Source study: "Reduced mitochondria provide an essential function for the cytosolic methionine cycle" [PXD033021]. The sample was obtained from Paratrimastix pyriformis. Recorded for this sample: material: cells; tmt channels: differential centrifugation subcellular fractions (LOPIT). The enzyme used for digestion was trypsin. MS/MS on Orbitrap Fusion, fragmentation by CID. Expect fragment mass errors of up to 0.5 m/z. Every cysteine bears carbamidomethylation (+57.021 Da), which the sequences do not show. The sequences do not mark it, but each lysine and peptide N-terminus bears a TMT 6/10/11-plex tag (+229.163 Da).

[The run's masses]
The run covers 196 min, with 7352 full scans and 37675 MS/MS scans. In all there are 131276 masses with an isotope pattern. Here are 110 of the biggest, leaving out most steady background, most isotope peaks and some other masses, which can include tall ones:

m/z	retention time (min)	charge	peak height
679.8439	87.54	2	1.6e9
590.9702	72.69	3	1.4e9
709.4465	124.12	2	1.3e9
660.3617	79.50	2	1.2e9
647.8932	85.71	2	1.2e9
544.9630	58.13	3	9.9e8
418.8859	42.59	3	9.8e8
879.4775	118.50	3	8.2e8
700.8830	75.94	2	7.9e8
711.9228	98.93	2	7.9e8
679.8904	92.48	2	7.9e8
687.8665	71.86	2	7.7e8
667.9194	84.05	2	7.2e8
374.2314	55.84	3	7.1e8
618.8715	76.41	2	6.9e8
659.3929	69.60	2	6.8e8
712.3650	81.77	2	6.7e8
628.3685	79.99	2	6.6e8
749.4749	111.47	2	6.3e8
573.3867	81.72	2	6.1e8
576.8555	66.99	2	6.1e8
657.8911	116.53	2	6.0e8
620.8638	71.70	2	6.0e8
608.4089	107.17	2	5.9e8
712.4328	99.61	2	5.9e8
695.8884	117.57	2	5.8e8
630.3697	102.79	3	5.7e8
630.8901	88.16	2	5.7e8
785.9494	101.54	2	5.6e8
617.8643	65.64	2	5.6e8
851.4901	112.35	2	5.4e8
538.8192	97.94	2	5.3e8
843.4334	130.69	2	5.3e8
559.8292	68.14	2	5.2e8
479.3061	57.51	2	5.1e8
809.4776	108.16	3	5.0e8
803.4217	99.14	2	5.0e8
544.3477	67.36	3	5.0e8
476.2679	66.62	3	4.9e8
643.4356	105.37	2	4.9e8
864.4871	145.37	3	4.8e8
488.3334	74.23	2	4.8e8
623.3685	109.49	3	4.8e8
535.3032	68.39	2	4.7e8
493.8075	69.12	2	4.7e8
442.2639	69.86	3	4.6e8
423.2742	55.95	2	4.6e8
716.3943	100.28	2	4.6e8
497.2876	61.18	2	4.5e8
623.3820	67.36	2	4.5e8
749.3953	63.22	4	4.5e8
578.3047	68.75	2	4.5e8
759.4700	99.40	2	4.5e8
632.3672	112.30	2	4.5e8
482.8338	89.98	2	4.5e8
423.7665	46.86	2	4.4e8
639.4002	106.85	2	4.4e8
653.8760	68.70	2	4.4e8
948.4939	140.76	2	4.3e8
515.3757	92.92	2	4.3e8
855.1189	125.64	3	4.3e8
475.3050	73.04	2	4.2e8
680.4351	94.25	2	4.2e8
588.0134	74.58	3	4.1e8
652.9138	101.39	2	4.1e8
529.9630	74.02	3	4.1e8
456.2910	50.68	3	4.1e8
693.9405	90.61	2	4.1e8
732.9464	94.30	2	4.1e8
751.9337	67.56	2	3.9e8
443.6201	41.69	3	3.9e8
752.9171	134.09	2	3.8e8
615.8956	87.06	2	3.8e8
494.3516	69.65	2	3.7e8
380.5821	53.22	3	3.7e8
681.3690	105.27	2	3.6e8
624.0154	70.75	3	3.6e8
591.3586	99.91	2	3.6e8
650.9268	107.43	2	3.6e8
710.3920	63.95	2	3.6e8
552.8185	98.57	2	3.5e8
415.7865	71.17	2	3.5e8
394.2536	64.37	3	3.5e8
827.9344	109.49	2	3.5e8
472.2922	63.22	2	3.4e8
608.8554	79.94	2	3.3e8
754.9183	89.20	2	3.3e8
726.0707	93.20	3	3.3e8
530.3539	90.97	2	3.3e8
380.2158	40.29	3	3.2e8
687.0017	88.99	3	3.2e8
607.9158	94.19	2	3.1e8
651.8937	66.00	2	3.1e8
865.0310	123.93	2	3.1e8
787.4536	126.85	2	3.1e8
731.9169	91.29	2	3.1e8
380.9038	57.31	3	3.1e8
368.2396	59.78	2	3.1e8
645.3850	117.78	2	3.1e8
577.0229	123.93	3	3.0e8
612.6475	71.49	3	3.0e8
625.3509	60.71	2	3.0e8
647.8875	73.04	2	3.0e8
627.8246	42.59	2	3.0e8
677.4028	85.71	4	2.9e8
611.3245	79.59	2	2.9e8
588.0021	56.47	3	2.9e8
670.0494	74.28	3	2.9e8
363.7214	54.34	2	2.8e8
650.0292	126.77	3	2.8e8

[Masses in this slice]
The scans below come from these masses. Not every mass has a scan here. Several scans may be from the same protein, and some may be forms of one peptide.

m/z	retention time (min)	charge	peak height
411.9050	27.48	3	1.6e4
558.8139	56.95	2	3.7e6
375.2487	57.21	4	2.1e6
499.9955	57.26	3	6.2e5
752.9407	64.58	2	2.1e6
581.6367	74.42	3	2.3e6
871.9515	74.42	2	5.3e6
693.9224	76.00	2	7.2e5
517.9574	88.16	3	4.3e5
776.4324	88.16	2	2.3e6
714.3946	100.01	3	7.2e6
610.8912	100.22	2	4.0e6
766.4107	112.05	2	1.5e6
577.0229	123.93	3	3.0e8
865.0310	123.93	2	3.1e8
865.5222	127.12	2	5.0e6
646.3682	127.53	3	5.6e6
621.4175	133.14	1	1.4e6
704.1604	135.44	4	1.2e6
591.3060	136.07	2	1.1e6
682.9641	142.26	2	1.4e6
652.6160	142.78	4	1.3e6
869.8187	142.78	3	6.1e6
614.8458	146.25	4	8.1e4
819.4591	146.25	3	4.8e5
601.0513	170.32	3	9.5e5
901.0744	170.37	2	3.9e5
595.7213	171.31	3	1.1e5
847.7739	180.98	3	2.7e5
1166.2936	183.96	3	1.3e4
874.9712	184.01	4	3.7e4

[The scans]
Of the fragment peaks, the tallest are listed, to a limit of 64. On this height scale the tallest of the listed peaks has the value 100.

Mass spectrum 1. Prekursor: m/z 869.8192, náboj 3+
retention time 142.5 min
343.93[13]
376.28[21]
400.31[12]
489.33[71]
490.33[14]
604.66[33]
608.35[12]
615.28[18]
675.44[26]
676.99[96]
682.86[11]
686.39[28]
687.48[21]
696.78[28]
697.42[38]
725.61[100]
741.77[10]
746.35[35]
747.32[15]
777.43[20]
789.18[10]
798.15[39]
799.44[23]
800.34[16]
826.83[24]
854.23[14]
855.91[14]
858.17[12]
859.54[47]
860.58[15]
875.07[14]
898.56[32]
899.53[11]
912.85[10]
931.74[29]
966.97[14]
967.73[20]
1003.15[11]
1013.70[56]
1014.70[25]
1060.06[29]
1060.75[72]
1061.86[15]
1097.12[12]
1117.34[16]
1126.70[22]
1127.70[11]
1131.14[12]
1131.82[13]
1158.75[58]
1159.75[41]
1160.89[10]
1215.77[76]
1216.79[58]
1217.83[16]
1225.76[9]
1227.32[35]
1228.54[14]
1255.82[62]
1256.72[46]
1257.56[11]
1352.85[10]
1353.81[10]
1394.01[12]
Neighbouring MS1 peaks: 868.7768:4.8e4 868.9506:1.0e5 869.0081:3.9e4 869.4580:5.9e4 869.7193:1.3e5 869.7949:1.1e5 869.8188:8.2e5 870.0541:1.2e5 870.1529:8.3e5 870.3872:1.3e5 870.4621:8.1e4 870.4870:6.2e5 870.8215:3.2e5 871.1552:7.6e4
Assignment: SVAQALVDLEHGPSDLAADLK (confidence 0.99)
From: 40S ribosomal protein S7 (PAPYR_4824, A0ABQ8UJ93)
Identified fragments:
376.28 y1
489.33 y2
490.33 y2 isotope
604.66 y3
608.35 y10^2
615.28 b4
675.44 y4
676.99 y11^2
686.39 b5
696.78 b11^2
725.61 b12^2
741.77 y12^2
746.35 y5
747.32 y5 isotope
798.15 y13^2
799.44 b6
855.91 y14^2
859.54 y6
860.58 y6 isotope
875.07 b15^2
898.56 b7
899.53 b7 isotope
931.74 b16^2
966.97 b17^2
1013.70 b8
1014.70 b8 isotope
1060.06 b19^2
1126.70 b9
1127.70 b9 isotope
1158.75 y9
1159.75 y9 isotope
1215.77 y10
1216.79 y10 isotope
1255.82 b10
1256.72 b10 isotope
1352.85 y11

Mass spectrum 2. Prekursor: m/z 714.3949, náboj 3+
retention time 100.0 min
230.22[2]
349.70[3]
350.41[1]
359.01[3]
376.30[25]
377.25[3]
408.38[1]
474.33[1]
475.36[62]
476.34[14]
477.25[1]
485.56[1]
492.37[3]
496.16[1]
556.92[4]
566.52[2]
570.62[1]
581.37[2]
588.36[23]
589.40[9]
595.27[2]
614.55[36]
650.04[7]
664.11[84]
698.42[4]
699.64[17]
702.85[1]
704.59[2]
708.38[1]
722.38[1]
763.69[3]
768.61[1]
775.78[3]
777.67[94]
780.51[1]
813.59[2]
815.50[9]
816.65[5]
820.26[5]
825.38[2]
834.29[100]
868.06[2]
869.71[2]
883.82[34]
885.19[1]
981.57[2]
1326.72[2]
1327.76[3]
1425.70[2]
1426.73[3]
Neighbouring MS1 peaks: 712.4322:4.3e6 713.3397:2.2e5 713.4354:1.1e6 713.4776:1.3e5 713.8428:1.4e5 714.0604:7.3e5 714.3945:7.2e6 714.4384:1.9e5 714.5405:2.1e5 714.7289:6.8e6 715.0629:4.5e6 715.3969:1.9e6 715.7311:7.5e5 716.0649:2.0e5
Assignment: EHVLCDEDVVQIVK (confidence 0.99)
From: Developmentally-regulated G-protein 3 (PAPYR_10559, A0ABQ8U8H5)
Identified fragments:
376.30 y1
377.25 y1 isotope
475.36 y2
476.34 y2 isotope
492.37 b6^2
556.92 b7^2
588.36 y3
589.40 y3 isotope
595.27 b3
614.55 b8^2
664.11 b9^2
698.42 y4-18
699.64 y4-17
777.67 b11^2
815.50 y5
816.65 y5 isotope
834.29 b12^2
883.82 b13^2
1326.72 b9
1425.70 b10

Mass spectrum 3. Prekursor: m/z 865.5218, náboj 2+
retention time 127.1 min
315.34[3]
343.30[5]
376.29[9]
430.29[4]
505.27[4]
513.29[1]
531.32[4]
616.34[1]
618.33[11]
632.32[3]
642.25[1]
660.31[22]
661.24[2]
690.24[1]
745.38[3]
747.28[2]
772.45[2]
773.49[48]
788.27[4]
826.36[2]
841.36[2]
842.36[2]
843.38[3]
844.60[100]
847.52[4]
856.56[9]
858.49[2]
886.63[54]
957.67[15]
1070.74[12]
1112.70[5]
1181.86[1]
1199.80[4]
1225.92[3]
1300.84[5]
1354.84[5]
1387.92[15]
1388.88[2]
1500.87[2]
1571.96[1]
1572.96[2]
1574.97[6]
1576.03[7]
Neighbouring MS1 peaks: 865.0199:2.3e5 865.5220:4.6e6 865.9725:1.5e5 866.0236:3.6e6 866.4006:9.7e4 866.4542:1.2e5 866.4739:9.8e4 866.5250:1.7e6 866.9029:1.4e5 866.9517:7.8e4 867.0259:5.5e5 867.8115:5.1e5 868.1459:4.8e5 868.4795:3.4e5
Assignment: ISTQ[Deamidated]LIPELEK (confidence 0.99)
From: 40S ribosomal protein S7 (PAPYR_4824, A0ABQ8UJ93)
Identified fragments:
315.34 a1
343.30 b1
376.29 y1
430.29 b2
505.27 y2
531.32 b3
618.33 y3
632.32 a4
660.31 b4
661.24 b4 isotope
773.49 b5
844.60 y5
856.56 parent-18^2
886.63 b6
957.67 y6
1070.74 y7
1112.70 b8
1199.80 y8
1225.92 b9
1300.84 y9
1354.84 b10
1387.92 y10
1388.88 y10 isotope

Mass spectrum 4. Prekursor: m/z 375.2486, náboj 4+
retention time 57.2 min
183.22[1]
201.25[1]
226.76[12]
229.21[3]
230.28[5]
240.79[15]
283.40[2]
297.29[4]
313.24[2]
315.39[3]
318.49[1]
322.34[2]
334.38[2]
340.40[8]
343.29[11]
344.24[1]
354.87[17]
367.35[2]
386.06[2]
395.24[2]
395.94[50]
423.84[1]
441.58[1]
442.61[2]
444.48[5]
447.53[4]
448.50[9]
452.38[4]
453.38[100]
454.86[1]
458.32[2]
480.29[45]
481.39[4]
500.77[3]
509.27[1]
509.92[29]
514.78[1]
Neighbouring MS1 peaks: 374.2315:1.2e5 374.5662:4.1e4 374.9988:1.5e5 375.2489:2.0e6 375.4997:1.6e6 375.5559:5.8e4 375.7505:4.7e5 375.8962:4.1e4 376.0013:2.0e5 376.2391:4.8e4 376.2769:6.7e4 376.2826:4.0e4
Assignment: IHLDGKK (confidence 0.99)
From: 40S ribosomal protein S7 (PAPYR_4824, A0ABQ8UJ93)
Identified fragments:
240.79 b2^2
315.39 a1
340.40 y5^3
343.29 b1
354.87 b4^2
395.94 y3^2
452.38 a2
453.38 y4^2
480.29 b2
481.39 b2 isotope
509.92 y5^2

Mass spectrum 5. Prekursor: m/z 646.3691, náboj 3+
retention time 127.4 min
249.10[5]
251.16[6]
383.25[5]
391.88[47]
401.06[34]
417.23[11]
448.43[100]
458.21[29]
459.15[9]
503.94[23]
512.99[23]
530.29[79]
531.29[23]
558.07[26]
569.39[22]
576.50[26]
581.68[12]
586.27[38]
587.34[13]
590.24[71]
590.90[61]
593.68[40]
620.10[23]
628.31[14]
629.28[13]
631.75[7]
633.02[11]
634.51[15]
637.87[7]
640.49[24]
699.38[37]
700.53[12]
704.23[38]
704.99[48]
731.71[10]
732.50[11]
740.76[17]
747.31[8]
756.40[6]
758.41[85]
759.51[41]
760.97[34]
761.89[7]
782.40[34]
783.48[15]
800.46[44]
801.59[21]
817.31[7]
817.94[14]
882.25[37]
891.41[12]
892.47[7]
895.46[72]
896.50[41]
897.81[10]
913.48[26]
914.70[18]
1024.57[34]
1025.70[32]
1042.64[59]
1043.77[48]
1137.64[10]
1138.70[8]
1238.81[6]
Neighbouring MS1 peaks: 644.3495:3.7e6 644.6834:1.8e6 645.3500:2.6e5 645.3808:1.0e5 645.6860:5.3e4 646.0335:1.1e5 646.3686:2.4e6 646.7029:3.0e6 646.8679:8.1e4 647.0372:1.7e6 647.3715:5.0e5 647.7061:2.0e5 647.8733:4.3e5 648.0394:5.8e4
Assignment: IDQITIEHLDLLER (confidence 0.99)
From: Developmentally-regulated G-protein 3 (PAPYR_10559, A0ABQ8U8H5)
Identified fragments:
417.23 y3
448.43 y7^2
458.21 b2
459.15 b2 isotope
503.94 y8-18^2
512.99 y8^2 or b7-18^2
530.29 y4
531.29 y4 isotope
569.39 y9^2
586.27 b3
587.34 b3 isotope
590.24 b8^2
620.10 y10^2
628.31 y5-17
637.87 b9-18^2
640.49 parent-18^3
699.38 b4
700.53 b4 isotope
704.23 b10^2
740.76 y12^2
758.41 y6
759.51 y6 isotope
760.97 b11^2
782.40 b5-18
783.48 b5-18 isotope
800.46 b5
801.59 b5 isotope
817.94 b12^2
882.25 b13^2
895.46 y7
896.50 y7 isotope
913.48 b6
1024.57 y8
1042.64 b7
1043.77 b7 isotope
1137.64 y9
1138.70 y9 isotope
1238.81 y10

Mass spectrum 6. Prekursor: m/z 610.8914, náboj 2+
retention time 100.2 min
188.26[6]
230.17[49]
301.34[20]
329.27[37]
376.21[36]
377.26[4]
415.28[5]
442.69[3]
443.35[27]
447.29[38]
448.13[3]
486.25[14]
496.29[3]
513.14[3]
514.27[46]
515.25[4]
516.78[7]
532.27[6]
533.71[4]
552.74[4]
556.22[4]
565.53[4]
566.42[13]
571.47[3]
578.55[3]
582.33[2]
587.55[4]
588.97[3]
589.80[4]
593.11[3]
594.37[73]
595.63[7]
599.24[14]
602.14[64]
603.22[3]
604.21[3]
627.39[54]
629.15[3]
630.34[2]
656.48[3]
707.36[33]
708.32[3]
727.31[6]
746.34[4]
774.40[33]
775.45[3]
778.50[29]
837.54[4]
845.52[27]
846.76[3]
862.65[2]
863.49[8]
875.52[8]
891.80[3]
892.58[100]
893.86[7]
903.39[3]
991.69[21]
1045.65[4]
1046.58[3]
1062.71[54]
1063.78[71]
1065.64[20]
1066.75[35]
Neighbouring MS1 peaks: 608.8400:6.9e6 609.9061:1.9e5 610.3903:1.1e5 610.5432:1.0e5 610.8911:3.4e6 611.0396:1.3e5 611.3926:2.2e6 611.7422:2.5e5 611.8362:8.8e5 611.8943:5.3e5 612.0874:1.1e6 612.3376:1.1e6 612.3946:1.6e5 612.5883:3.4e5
Assignment: VNALFAK (confidence 0.99)
From: Uncharacterized protein (PAPYR_39, A0ABQ8UW90)
Identified fragments:
301.34 a1
329.27 b1
376.21 y1
377.26 y1 isotope
415.28 a2
443.35 b2
447.29 y2
448.13 y2 isotope
486.25 a3
496.29 b3-18
514.27 b3
515.25 b3 isotope
594.37 y3
602.14 parent-18^2
627.39 b4
707.36 y4
708.32 y4 isotope
774.40 b5
775.45 b5 isotope
778.50 y5
845.52 b6
875.52 y6-17
892.58 y6

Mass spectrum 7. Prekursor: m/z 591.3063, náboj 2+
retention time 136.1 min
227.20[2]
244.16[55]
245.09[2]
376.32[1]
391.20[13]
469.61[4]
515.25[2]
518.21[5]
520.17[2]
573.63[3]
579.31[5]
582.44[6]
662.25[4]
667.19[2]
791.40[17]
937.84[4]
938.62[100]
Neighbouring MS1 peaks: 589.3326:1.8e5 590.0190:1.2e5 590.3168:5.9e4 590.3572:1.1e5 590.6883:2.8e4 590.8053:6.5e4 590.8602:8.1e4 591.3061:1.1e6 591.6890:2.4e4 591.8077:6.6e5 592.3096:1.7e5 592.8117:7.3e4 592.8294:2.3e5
Assignment: DAVFEFPQ (confidence 0.99)
From: 40S ribosomal protein S7 (PAPYR_4824, A0ABQ8UJ93)
Identified fragments:
227.20 y2-17
244.16 y2
391.20 y3
515.25 b3
520.17 y4
582.44 parent-18^2
662.25 b4
667.19 y5
791.40 b5
938.62 b6

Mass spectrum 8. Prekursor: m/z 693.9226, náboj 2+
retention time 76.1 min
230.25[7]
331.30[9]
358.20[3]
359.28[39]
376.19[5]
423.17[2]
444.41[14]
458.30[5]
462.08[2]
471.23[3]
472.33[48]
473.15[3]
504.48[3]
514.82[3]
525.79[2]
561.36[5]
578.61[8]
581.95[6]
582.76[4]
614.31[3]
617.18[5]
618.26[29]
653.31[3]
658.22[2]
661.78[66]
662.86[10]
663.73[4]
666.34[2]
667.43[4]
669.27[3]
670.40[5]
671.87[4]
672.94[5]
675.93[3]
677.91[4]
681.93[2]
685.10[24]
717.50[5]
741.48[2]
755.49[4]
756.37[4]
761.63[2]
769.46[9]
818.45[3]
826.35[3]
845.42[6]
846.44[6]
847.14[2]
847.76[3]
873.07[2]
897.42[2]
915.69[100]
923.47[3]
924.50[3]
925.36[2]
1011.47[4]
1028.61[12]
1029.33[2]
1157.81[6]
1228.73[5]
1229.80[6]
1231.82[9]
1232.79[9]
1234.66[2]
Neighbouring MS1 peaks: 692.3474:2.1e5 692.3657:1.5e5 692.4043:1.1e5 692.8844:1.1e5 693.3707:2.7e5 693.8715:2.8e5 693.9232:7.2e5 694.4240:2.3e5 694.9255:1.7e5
Assignment: EIPTVGGQK (confidence 0.99)
From: 40S ribosomal protein S7 (PAPYR_4824, A0ABQ8UJ93)
Identified fragments:
331.30 a1
358.20 y1-18
359.28 b1 or y5^2
376.19 y1
444.41 a2
458.30 y7^2
472.33 b2
473.15 b2 isotope
504.48 y2
514.82 y8^2
561.36 y3
618.26 y4
670.40 b4
685.10 parent-18^2
717.50 y5
741.48 a5
769.46 b5
818.45 y6
826.35 b6
915.69 y7
1011.47 b8
1028.61 y8

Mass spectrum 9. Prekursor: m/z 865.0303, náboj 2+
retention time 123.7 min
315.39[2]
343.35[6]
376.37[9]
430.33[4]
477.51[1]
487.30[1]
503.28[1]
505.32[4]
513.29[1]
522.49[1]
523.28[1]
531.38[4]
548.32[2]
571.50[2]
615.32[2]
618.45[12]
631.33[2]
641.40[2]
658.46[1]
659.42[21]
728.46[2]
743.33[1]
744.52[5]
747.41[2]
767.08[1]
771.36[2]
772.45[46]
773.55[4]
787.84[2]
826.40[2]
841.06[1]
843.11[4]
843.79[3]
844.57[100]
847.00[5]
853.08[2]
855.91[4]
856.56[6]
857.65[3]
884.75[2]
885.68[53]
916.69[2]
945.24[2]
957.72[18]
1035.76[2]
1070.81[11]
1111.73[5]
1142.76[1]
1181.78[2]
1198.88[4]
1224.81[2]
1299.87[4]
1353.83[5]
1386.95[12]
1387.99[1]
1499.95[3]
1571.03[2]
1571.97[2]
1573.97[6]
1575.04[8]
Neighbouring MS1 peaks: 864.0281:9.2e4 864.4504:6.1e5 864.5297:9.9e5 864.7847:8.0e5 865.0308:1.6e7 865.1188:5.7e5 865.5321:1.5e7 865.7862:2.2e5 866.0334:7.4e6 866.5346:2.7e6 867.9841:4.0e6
Relative to scan 3, this peptide measures about 0.98 Da lighter. Recurring here: that scan's b2, b3, y1, y2, y3, y5, y6 and y7.
Assignment: ISTQLIPELEK (confidence 0.99)
From: 40S ribosomal protein S7 (PAPYR_4824, A0ABQ8UJ93)
Identified fragments:
315.39 a1
343.35 b1
376.37 y1
430.33 b2
505.32 y2
531.38 b3
618.45 y3
631.33 a4
641.40 b4-18
659.42 b4
744.52 a5
772.45 b5
773.55 b5 isotope
844.57 y5
885.68 b6
957.72 y6
1070.81 y7
1111.73 b8
1181.78 y8-17
1198.88 y8
1224.81 b9
1299.87 y9
1353.83 b10
1386.95 y10
1387.99 y10 isotope

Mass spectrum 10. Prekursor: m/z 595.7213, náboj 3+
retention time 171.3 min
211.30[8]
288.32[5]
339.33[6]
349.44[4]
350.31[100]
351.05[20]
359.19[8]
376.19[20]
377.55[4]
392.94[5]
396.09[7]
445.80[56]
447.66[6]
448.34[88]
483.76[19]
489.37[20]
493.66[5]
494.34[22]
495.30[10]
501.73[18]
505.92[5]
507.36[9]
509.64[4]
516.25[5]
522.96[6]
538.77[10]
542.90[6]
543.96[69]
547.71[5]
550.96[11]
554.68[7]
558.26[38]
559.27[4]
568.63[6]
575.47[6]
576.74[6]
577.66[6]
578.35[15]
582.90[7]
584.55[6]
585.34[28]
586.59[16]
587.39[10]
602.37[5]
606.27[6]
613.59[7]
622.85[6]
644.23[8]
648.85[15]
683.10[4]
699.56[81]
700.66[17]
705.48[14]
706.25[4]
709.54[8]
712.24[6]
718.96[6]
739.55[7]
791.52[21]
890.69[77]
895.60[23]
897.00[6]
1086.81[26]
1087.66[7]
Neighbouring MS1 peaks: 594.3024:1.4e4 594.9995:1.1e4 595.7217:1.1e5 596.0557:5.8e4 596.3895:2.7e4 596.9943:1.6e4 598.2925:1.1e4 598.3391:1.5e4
Assignment: ALVMFVPVPLLK (confidence 0.99)
From: 40S ribosomal protein S7 (PAPYR_4824, A0ABQ8UJ93)
Identified fragments:
350.31 y4^2
376.19 y1
445.80 b6^2
448.34 y6^2
489.37 y2
494.34 b7^2
543.96 b8^2
585.34 y3-17
602.37 y3
648.85 b10^2
699.56 y4
700.66 y4 isotope
705.48 b11^2
791.52 b5
890.69 b6
895.60 y6
1086.81 b8
1087.66 b8 isotope

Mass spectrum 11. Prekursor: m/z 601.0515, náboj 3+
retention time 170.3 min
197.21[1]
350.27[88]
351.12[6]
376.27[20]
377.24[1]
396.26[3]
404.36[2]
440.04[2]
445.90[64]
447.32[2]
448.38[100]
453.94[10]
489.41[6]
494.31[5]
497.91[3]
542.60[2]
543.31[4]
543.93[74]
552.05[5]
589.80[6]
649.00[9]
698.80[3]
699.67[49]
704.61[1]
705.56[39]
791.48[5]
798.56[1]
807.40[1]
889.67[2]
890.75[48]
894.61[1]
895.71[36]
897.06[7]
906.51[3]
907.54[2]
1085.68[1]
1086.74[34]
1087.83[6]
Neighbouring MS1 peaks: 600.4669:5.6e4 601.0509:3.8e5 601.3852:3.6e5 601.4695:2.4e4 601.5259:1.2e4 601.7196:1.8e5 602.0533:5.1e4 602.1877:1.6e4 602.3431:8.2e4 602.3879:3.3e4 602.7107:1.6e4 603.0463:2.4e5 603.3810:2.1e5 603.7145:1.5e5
Compared with scan 10, this peptide measures about 15.99 Da heavier. Recurring here: scan 10's y1, y2, y4, y4^2, y6 and y6^2. Shifted by that mass, divided by the ion's charge: that scan's b5 to 807.40, b6 to 906.51, b6^2 to 453.94, b8^2 to 552.05.
Assignment: ALVM[Oxidation]FVPVPLLK (confidence 0.99)
From: 40S ribosomal protein S7 (PAPYR_4824, A0ABQ8UJ93)
Identified fragments:
350.27 y4^2
376.27 y1
377.24 y1 isotope
396.26 b2-18
448.38 y6^2
453.94 b6^2
489.41 y2
497.91 y7^2
552.05 b8^2
699.67 y4
798.56 y5
807.40 b5
895.71 y6
906.51 b6
907.54 b6 isotope

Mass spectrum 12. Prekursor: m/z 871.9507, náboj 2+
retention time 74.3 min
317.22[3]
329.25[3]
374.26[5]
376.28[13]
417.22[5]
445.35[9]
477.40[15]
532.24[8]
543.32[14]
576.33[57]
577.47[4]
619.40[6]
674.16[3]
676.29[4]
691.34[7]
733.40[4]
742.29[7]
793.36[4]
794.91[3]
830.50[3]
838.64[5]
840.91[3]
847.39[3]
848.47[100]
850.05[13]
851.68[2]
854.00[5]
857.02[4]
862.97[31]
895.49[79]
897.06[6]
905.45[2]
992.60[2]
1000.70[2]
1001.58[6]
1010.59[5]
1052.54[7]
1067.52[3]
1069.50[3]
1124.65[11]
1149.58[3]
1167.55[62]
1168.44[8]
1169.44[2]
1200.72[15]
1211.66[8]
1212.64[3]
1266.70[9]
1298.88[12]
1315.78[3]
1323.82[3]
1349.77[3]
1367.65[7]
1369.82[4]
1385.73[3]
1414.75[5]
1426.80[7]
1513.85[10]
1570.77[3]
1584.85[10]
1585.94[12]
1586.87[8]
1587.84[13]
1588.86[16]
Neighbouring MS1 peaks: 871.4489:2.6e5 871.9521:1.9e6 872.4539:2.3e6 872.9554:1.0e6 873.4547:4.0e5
Assignment: SGASSGGDGFDVTK (confidence 0.99)
From: Developmentally-regulated G-protein 3 (PAPYR_10559, A0ABQ8U8H5)
Identified fragments:
317.22 b1
374.26 b2
376.28 y1
417.22 a3
445.35 b3
477.40 y2
532.24 b4
576.33 y3
577.47 y3 isotope
619.40 b5
676.29 b6
691.34 y4
733.40 b7
830.50 b8-18
838.64 y5
848.47 b8
862.97 parent-18^2
895.49 y6
905.45 b9
992.60 y7-18
1010.59 y7
1052.54 b10
1067.52 y8
1124.65 y9
1149.58 b11-18
1167.55 b11
1168.44 b11 isotope
1211.66 y10
1212.64 y10 isotope
1266.70 b12
1298.88 y11
1349.77 b13-18
1367.65 b13
1369.82 y12
1426.80 y13

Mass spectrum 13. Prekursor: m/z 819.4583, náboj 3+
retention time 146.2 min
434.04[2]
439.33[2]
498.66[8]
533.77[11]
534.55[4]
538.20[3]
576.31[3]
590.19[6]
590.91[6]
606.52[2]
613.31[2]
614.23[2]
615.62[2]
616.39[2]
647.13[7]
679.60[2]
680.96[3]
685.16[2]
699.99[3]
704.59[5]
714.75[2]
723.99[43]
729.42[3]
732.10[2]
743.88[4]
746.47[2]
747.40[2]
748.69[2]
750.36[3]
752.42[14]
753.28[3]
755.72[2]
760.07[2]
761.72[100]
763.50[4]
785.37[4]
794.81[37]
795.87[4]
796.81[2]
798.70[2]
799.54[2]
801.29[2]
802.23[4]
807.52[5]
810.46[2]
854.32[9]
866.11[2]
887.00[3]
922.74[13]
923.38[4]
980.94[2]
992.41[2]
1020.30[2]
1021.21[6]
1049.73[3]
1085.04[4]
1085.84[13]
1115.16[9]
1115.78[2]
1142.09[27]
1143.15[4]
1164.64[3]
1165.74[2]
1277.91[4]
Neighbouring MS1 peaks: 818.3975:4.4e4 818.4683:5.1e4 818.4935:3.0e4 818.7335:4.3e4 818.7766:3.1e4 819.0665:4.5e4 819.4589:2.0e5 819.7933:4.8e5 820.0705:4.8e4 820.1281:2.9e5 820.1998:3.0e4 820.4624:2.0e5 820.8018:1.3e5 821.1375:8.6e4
Assignment: TLTAIHEAILDDIAHPVEIVG (confidence 0.99)
From: 40S ribosomal protein S7 (PAPYR_4824, A0ABQ8UJ93)
Identified fragments:
498.66 b7^2
533.77 b8^2
647.13 b10^2
704.59 b11^2
723.99 b18^3
729.42 b5
750.36 y7
761.72 b19^3 or b12^2
794.81 b20^3
854.32 b14^2
922.74 b15^2
1085.04 b18^2
1142.09 b19^2
1164.64 y11
1165.74 y11 isotope

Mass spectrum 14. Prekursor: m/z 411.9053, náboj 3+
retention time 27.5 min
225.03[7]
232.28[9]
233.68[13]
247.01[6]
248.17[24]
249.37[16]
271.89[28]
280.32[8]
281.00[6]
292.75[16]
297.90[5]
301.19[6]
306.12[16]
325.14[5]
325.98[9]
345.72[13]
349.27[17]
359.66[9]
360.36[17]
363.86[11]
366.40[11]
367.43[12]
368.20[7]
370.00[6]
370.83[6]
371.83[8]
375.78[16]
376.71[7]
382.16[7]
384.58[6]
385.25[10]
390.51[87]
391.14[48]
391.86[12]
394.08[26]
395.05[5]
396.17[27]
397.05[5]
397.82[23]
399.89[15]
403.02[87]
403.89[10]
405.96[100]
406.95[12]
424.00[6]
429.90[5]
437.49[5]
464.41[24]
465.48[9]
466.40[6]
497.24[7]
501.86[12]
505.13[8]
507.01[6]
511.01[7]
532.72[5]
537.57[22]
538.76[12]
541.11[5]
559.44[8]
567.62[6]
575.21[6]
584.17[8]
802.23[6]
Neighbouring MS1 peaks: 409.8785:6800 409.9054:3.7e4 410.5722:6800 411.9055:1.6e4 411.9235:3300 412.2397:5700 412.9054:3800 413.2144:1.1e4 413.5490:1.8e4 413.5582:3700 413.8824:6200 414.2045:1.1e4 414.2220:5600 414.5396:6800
Assignment: HVALSHANR (confidence 0.90)
From: Uncharacterized protein (PAPYR_39, A0ABQ8UW90)
Identified fragments:
325.98 b4^2
349.27 y6^2
360.36 y3
367.43 b1
405.96 parent-18^3
537.57 b3

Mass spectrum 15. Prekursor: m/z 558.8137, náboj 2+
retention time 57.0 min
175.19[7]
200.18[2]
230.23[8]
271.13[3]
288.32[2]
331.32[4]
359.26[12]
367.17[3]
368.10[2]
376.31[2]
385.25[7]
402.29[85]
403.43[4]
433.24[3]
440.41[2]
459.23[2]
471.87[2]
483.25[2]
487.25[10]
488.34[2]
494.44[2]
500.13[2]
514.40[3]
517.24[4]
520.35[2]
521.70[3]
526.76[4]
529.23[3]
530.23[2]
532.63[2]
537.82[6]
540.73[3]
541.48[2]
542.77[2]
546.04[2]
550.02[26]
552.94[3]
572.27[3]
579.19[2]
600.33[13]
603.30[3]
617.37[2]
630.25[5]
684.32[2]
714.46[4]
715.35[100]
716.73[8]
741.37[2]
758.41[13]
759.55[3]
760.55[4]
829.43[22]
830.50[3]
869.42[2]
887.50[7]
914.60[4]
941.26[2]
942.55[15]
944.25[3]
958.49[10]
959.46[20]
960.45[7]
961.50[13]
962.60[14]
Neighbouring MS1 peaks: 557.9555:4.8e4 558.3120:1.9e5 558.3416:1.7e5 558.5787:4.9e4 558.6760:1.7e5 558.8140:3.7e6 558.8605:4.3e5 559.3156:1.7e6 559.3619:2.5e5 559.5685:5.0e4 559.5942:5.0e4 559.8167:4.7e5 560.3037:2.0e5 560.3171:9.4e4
Assignment: EQIDNLR (confidence 0.99)
From: Flagellar outer dynein arm-docking complex protein 1 (PAPYR_311, A0ABQ8UVE0)
Identified fragments:
175.19 y1
271.13 y2-17
288.32 y2
331.32 a1
359.26 b1
385.25 y3-17
402.29 y3
403.43 y3 isotope
459.23 a2
487.25 b2
488.34 b2 isotope
517.24 y4
550.02 parent-18^2
572.27 a3
600.33 b3
715.35 b4
758.41 y6
759.55 y6 isotope
829.43 b5
830.50 b5 isotope
942.55 b6

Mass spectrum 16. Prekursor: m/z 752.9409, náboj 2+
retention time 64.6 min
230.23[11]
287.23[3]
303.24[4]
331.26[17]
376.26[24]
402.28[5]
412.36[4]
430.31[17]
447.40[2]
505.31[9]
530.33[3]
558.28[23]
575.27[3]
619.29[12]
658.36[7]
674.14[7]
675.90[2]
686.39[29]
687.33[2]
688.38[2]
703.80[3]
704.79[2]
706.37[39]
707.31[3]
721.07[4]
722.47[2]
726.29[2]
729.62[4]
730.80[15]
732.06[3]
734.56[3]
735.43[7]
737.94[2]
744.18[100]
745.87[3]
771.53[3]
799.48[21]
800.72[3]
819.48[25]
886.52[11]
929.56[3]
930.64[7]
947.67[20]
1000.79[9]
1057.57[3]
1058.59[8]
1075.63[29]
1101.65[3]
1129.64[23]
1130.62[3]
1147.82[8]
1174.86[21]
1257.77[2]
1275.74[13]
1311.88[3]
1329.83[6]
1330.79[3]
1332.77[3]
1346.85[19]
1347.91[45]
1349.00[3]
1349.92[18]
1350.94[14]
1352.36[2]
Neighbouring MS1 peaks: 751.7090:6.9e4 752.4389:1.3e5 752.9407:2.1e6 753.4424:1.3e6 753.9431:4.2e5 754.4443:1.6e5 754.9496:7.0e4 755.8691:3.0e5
Assignment: TVQQLSNEK (confidence 0.99)
From: Flagellar outer dynein arm-docking complex protein 1 (PAPYR_311, A0ABQ8UVE0)
Identified fragments:
303.24 a1
331.26 b1
376.26 y1
402.28 a2
412.36 b2-18
430.31 b2
505.31 y2
530.33 a3
558.28 b3
619.29 y3
686.39 b4
687.33 b4 isotope
688.38 y4-18
706.37 y4
707.31 y4 isotope
744.18 parent-18^2
771.53 a5
799.48 b5
819.48 y5
886.52 b6
929.56 y6-18
947.67 y6
1057.57 y7-18
1058.59 y7-17
1075.63 y7
1101.65 a8
1129.64 b8
1130.62 b8 isotope
1174.86 y8

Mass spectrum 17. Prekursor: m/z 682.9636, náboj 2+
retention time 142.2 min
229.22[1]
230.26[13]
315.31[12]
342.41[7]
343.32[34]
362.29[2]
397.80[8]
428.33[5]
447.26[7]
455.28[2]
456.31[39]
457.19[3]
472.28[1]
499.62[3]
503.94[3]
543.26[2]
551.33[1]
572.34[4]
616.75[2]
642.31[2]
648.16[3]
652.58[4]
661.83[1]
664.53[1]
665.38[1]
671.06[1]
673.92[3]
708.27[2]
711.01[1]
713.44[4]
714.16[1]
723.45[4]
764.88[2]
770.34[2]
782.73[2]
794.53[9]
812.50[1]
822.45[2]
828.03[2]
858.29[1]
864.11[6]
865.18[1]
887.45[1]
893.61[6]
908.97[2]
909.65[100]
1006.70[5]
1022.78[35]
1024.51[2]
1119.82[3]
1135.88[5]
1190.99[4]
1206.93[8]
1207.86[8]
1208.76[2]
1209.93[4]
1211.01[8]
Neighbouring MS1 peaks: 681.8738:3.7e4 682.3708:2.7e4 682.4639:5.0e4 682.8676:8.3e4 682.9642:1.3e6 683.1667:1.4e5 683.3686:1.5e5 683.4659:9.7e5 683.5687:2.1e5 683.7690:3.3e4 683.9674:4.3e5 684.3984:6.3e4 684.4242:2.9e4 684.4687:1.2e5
Assignment: IIPVAAVLIAR (confidence 0.99)
From: Uncharacterized protein (PAPYR_4331, A0ABQ8US89)
Identified fragments:
315.31 a1
343.32 b1
397.80 y8-18^2 or b6^2
428.33 a2
456.31 b2
457.19 b2 isotope
652.58 b4
673.92 parent-18^2
713.44 y7
723.45 b5
794.53 b6
893.61 b7
909.65 y9
1006.70 b8
1022.78 y10
1119.82 b9
1190.99 b10

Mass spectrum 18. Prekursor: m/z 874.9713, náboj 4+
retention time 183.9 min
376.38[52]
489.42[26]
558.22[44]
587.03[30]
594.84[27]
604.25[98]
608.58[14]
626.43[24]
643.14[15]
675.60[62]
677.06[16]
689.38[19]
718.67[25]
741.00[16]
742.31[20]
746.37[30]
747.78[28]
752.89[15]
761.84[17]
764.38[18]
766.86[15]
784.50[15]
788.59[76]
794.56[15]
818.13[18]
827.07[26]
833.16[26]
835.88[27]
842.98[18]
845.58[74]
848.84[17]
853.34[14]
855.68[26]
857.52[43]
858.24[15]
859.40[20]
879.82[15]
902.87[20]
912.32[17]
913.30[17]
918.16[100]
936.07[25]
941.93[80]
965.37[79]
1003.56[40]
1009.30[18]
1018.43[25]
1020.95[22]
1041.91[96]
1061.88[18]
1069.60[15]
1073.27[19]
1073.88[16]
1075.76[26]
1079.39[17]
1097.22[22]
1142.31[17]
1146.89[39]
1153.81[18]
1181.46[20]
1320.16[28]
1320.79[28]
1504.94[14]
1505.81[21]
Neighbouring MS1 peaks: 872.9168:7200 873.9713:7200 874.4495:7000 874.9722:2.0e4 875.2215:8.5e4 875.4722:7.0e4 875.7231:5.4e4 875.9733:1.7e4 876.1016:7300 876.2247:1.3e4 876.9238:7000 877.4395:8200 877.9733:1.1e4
Against scan 1, the neutral mass is about 889.42 Da heavier. The peaks in common include that scan's y2, y3, y4, y5, y6, y10^2, y11^2 and y14^2. Shifted by that mass, divided by the ion's charge: scan 1's b15^2 to 1320.16 (b24^2 here).
Assignment: GVVADAFETSVAQALVDLEHGPSDLAADLK (confidence 0.99)
From: 40S ribosomal protein S7 (PAPYR_4824, A0ABQ8UJ93)
Identified fragments:
376.38 y1
489.42 y2
604.25 y3
608.58 y10^2
675.60 y4
677.06 y11^2
742.31 b6
746.37 y5
788.59 b14^2
855.68 y14^2
859.40 y6
1018.43 b8
1073.27 b19^2
1320.16 b24^2
1504.94 b28^2 or b13

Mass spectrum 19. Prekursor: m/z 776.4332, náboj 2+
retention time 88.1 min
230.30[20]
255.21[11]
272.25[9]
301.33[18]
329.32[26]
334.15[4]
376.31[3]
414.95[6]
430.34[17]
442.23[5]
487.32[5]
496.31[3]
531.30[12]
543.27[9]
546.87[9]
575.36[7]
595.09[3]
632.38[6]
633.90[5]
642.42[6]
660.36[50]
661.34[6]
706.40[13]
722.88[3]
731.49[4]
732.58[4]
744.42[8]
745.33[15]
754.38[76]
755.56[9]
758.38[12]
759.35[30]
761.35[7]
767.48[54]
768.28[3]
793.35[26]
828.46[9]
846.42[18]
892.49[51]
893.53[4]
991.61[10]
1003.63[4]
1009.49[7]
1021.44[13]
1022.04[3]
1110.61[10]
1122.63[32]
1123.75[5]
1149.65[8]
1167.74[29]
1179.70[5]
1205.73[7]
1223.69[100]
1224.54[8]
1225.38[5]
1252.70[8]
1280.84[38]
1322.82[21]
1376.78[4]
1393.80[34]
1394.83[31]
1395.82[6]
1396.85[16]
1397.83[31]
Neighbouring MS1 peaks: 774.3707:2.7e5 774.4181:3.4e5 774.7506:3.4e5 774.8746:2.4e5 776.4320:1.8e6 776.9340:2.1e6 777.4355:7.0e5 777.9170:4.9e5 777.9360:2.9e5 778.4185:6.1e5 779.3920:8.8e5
Assignment: VTTEVSYTGIPR (confidence 0.99)
From: Uncharacterized protein (PAPYR_4331, A0ABQ8US89)
Identified fragments:
255.21 y2-17
272.25 y2
301.33 a1
329.32 b1
430.34 b2
442.23 y4
531.30 b3
543.27 y5
632.38 a4
642.42 b4-18
660.36 b4
661.34 b4 isotope
706.40 y6
731.49 a5
759.35 b5
767.48 parent-18^2
793.35 y7
828.46 b6-18
846.42 b6
892.49 y8
893.53 y8 isotope
991.61 b7-18
1003.63 y9-18
1009.49 b7
1021.44 y9
1110.61 b8
1122.63 y10
1123.75 y10 isotope
1149.65 b9-18
1167.74 b9
1205.73 y11-18
1223.69 y11
1224.54 y11 isotope
1252.70 a10
1280.84 b10

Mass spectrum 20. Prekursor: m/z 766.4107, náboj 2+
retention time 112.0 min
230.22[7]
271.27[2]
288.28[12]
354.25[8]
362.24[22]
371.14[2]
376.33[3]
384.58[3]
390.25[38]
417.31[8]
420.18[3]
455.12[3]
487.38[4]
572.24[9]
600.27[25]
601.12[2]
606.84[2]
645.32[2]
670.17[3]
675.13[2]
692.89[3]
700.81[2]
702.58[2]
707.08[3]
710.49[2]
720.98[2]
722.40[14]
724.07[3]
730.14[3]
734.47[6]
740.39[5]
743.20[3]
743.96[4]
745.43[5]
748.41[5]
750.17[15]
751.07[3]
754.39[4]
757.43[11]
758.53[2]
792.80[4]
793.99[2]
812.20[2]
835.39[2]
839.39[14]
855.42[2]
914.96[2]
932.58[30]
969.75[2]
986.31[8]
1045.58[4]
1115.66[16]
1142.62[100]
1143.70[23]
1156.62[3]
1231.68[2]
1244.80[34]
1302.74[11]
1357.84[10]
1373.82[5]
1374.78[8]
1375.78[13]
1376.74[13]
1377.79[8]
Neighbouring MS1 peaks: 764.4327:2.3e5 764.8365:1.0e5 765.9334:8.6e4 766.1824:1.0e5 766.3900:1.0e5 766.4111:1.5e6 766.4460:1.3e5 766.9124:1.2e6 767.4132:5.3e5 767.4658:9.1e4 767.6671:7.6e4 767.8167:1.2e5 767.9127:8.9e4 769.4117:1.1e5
Assignment: CPLPAAFEELR (confidence 0.99)
From: Uncharacterized protein (PAPYR_6161, A0ABQ8UHC3)
Identified fragments:
271.27 y2-17
288.28 y2
362.24 a1
390.25 b1
417.31 y3
487.38 b2
572.24 a3 or y10^2
600.27 b3
601.12 b3 isotope
740.39 a5
757.43 parent-18^2
839.39 b6
932.58 y8
1045.58 y9
1115.66 b8
1142.62 y10
1143.70 y10 isotope
1244.80 b9
1357.84 b10

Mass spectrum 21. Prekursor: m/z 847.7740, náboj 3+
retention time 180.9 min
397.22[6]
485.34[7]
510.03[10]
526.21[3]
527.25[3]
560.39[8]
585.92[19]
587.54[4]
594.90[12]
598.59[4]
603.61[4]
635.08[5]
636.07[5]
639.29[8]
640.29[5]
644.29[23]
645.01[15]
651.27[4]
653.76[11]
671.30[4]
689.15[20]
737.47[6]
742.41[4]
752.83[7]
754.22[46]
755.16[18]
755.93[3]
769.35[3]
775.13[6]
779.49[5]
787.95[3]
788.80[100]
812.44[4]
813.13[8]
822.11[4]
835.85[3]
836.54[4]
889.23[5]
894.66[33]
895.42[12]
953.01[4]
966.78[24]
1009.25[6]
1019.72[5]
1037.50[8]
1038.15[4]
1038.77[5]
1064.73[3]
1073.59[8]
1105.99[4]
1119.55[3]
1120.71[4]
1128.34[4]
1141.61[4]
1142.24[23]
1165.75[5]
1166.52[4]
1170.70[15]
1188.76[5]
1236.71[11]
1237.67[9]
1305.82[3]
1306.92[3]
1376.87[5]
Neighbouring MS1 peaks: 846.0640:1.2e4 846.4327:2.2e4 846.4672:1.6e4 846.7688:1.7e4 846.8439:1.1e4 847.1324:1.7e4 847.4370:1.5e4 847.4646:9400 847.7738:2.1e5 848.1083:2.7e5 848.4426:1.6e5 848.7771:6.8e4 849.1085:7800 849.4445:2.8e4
Assignment: GVVADAFETSVAQALVDLEHGPS (confidence 0.99)
From: 40S ribosomal protein S7 (PAPYR_4824, A0ABQ8UJ93)
Identified fragments:
397.22 y4
485.34 b3
510.03 b8^2
526.21 y5
560.39 b9^2
639.29 y6
644.29 b11-18^2
653.76 b11^2
671.30 b5
689.15 b12^2
742.41 b6
754.22 y7
755.16 y7 isotope
788.80 b14^2
894.66 b16^2
966.78 y9
1037.50 y10
1119.55 b9
1128.34 y22^2
1141.61 b20^2
1165.75 y11
1236.71 y12
1237.67 y12 isotope
1305.82 b11
1376.87 b12

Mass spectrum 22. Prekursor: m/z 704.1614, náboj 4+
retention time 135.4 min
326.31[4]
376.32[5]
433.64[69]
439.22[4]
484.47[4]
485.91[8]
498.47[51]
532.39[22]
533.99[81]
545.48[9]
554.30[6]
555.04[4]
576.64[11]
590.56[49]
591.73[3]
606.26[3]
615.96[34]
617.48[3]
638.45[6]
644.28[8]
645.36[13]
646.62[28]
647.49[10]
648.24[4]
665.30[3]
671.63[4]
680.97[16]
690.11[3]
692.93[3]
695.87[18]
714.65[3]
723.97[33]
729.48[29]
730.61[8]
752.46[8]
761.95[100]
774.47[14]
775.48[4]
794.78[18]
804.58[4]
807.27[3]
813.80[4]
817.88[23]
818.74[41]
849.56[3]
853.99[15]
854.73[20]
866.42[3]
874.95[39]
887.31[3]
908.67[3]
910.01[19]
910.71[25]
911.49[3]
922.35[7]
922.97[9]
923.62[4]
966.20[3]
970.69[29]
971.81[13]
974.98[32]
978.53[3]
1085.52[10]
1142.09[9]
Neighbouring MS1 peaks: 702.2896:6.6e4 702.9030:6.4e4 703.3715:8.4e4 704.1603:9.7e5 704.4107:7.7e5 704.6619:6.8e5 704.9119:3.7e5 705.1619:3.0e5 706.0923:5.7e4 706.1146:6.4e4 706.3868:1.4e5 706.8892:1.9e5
Relative to scan 13, this peptide measures about 357.26 Da heavier. Shared peaks include that scan's b7^2, b8^2, b14^2, b15^2, b18^2, b18^3, b19^2 and b20^3.
Assignment: TLTAIHEAILDDIAHPVEIVGK (confidence 0.99)
From: 40S ribosomal protein S7 (PAPYR_4824, A0ABQ8UJ93)
Identified fragments:
376.32 y1
433.64 b6^2 or y2
485.91 y7^2
498.47 b7^2
532.39 y3
533.99 b8^2
545.48 b3
554.30 y8^2
590.56 b9^2
645.36 y4
646.62 y10^2
680.97 b17^3
723.97 b18^3
729.48 b5
730.61 b5 isotope
774.47 y5
775.48 y5 isotope
794.78 b20^3
817.88 y13^2
818.74 b13^2
853.99 b14^2
866.42 b6
874.95 y14^2
910.01 y15^2
922.97 b15^2
970.69 y7
971.81 y7 isotope
974.98 y16^2
1085.52 b18^2
1142.09 b19^2

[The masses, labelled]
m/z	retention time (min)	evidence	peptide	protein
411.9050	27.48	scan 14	HVALSHANR	Uncharacterized protein (A0ABQ8UW90)
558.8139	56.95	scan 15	EQIDNLR	Flagellar outer dynein arm-docking complex protein 1 (A0ABQ8UVE0)
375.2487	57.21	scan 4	IHLDGKK	40S ribosomal protein S7 (A0ABQ8UJ93)
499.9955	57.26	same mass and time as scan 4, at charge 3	IHLDGKK	40S ribosomal protein S7 (A0ABQ8UJ93)
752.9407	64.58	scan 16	TVQQLSNEK	Flagellar outer dynein arm-docking complex protein 1 (A0ABQ8UVE0)
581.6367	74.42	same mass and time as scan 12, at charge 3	SGASSGGDGFDVTK	Developmentally-regulated G-protein 3 (A0ABQ8U8H5)
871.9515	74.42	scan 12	SGASSGGDGFDVTK	Developmentally-regulated G-protein 3 (A0ABQ8U8H5)
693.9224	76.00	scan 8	EIPTVGGQK	40S ribosomal protein S7 (A0ABQ8UJ93)
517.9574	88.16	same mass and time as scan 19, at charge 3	VTTEVSYTGIPR	Uncharacterized protein (A0ABQ8US89)
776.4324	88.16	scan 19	VTTEVSYTGIPR	Uncharacterized protein (A0ABQ8US89)
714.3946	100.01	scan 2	EHVLCDEDVVQIVK	Developmentally-regulated G-protein 3 (A0ABQ8U8H5)
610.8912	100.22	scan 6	VNALFAK	Uncharacterized protein (A0ABQ8UW90)
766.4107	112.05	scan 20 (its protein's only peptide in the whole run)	CPLPAAFEELR	Uncharacterized protein (A0ABQ8UHC3) (rests on one peptide)
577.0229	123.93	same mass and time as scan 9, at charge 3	ISTQLIPELEK	40S ribosomal protein S7 (A0ABQ8UJ93)
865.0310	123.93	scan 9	ISTQLIPELEK	40S ribosomal protein S7 (A0ABQ8UJ93)
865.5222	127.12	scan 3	ISTQ[Deamidated]LIPELEK	40S ribosomal protein S7 (A0ABQ8UJ93)
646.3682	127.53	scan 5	IDQITIEHLDLLER	Developmentally-regulated G-protein 3 (A0ABQ8U8H5)
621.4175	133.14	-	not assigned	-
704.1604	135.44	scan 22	TLTAIHEAILDDIAHPVEIVGK	40S ribosomal protein S7 (A0ABQ8UJ93)
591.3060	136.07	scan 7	DAVFEFPQ	40S ribosomal protein S7 (A0ABQ8UJ93)
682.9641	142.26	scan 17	IIPVAAVLIAR	Uncharacterized protein (A0ABQ8US89)
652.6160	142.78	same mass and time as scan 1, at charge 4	SVAQALVDLEHGPSDLAADLK	40S ribosomal protein S7 (A0ABQ8UJ93)
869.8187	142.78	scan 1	SVAQALVDLEHGPSDLAADLK	40S ribosomal protein S7 (A0ABQ8UJ93)
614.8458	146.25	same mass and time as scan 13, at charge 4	TLTAIHEAILDDIAHPVEIVG	40S ribosomal protein S7 (A0ABQ8UJ93)
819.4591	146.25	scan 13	TLTAIHEAILDDIAHPVEIVG	40S ribosomal protein S7 (A0ABQ8UJ93)
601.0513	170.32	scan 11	ALVM[Oxidation]FVPVPLLK	40S ribosomal protein S7 (A0ABQ8UJ93)
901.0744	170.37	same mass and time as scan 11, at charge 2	ALVM[Oxidation]FVPVPLLK	40S ribosomal protein S7 (A0ABQ8UJ93)
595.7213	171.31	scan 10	ALVMFVPVPLLK	40S ribosomal protein S7 (A0ABQ8UJ93)
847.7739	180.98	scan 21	GVVADAFETSVAQALVDLEHGPS	40S ribosomal protein S7 (A0ABQ8UJ93)
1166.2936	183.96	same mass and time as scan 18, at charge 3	GVVADAFETSVAQALVDLEHGPSDLAADLK	40S ribosomal protein S7 (A0ABQ8UJ93)
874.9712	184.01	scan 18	GVVADAFETSVAQALVDLEHGPSDLAADLK	40S ribosomal protein S7 (A0ABQ8UJ93)

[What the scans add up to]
- Scans 1, 3, 4, 7, 8, 9, 10, 11, 13, 18, 21 and 22: 10 peptides of 40S ribosomal protein S7 (PAPYR_4824, A0ABQ8UJ93). These scans cover residues 13-42, 51-71, 76-86, 119-140, 144-150 and 182-189 of its 189 residues.
- Scans 2, 5 and 12: 3 peptides of Developmentally-regulated G-protein 3 (PAPYR_10559, A0ABQ8U8H5). These scans cover residues 49-62, 251-264 and 354-367 of its 369 residues.
- Scans 6 and 14: 2 peptides of Uncharacterized protein (PAPYR_39, A0ABQ8UW90). These scans cover residues 239-247 and 298-304 of its 330 residues.
- Scans 15 and 16: 2 peptides of Flagellar outer dynein arm-docking complex protein 1 (PAPYR_311, A0ABQ8UVE0). These scans cover residues 216-222 and 345-353 of its 655 residues.
- Scans 17 and 19: 2 peptides of Uncharacterized protein (PAPYR_4331, A0ABQ8US89). These scans cover residues 201-211 and 306-317 of its 405 residues.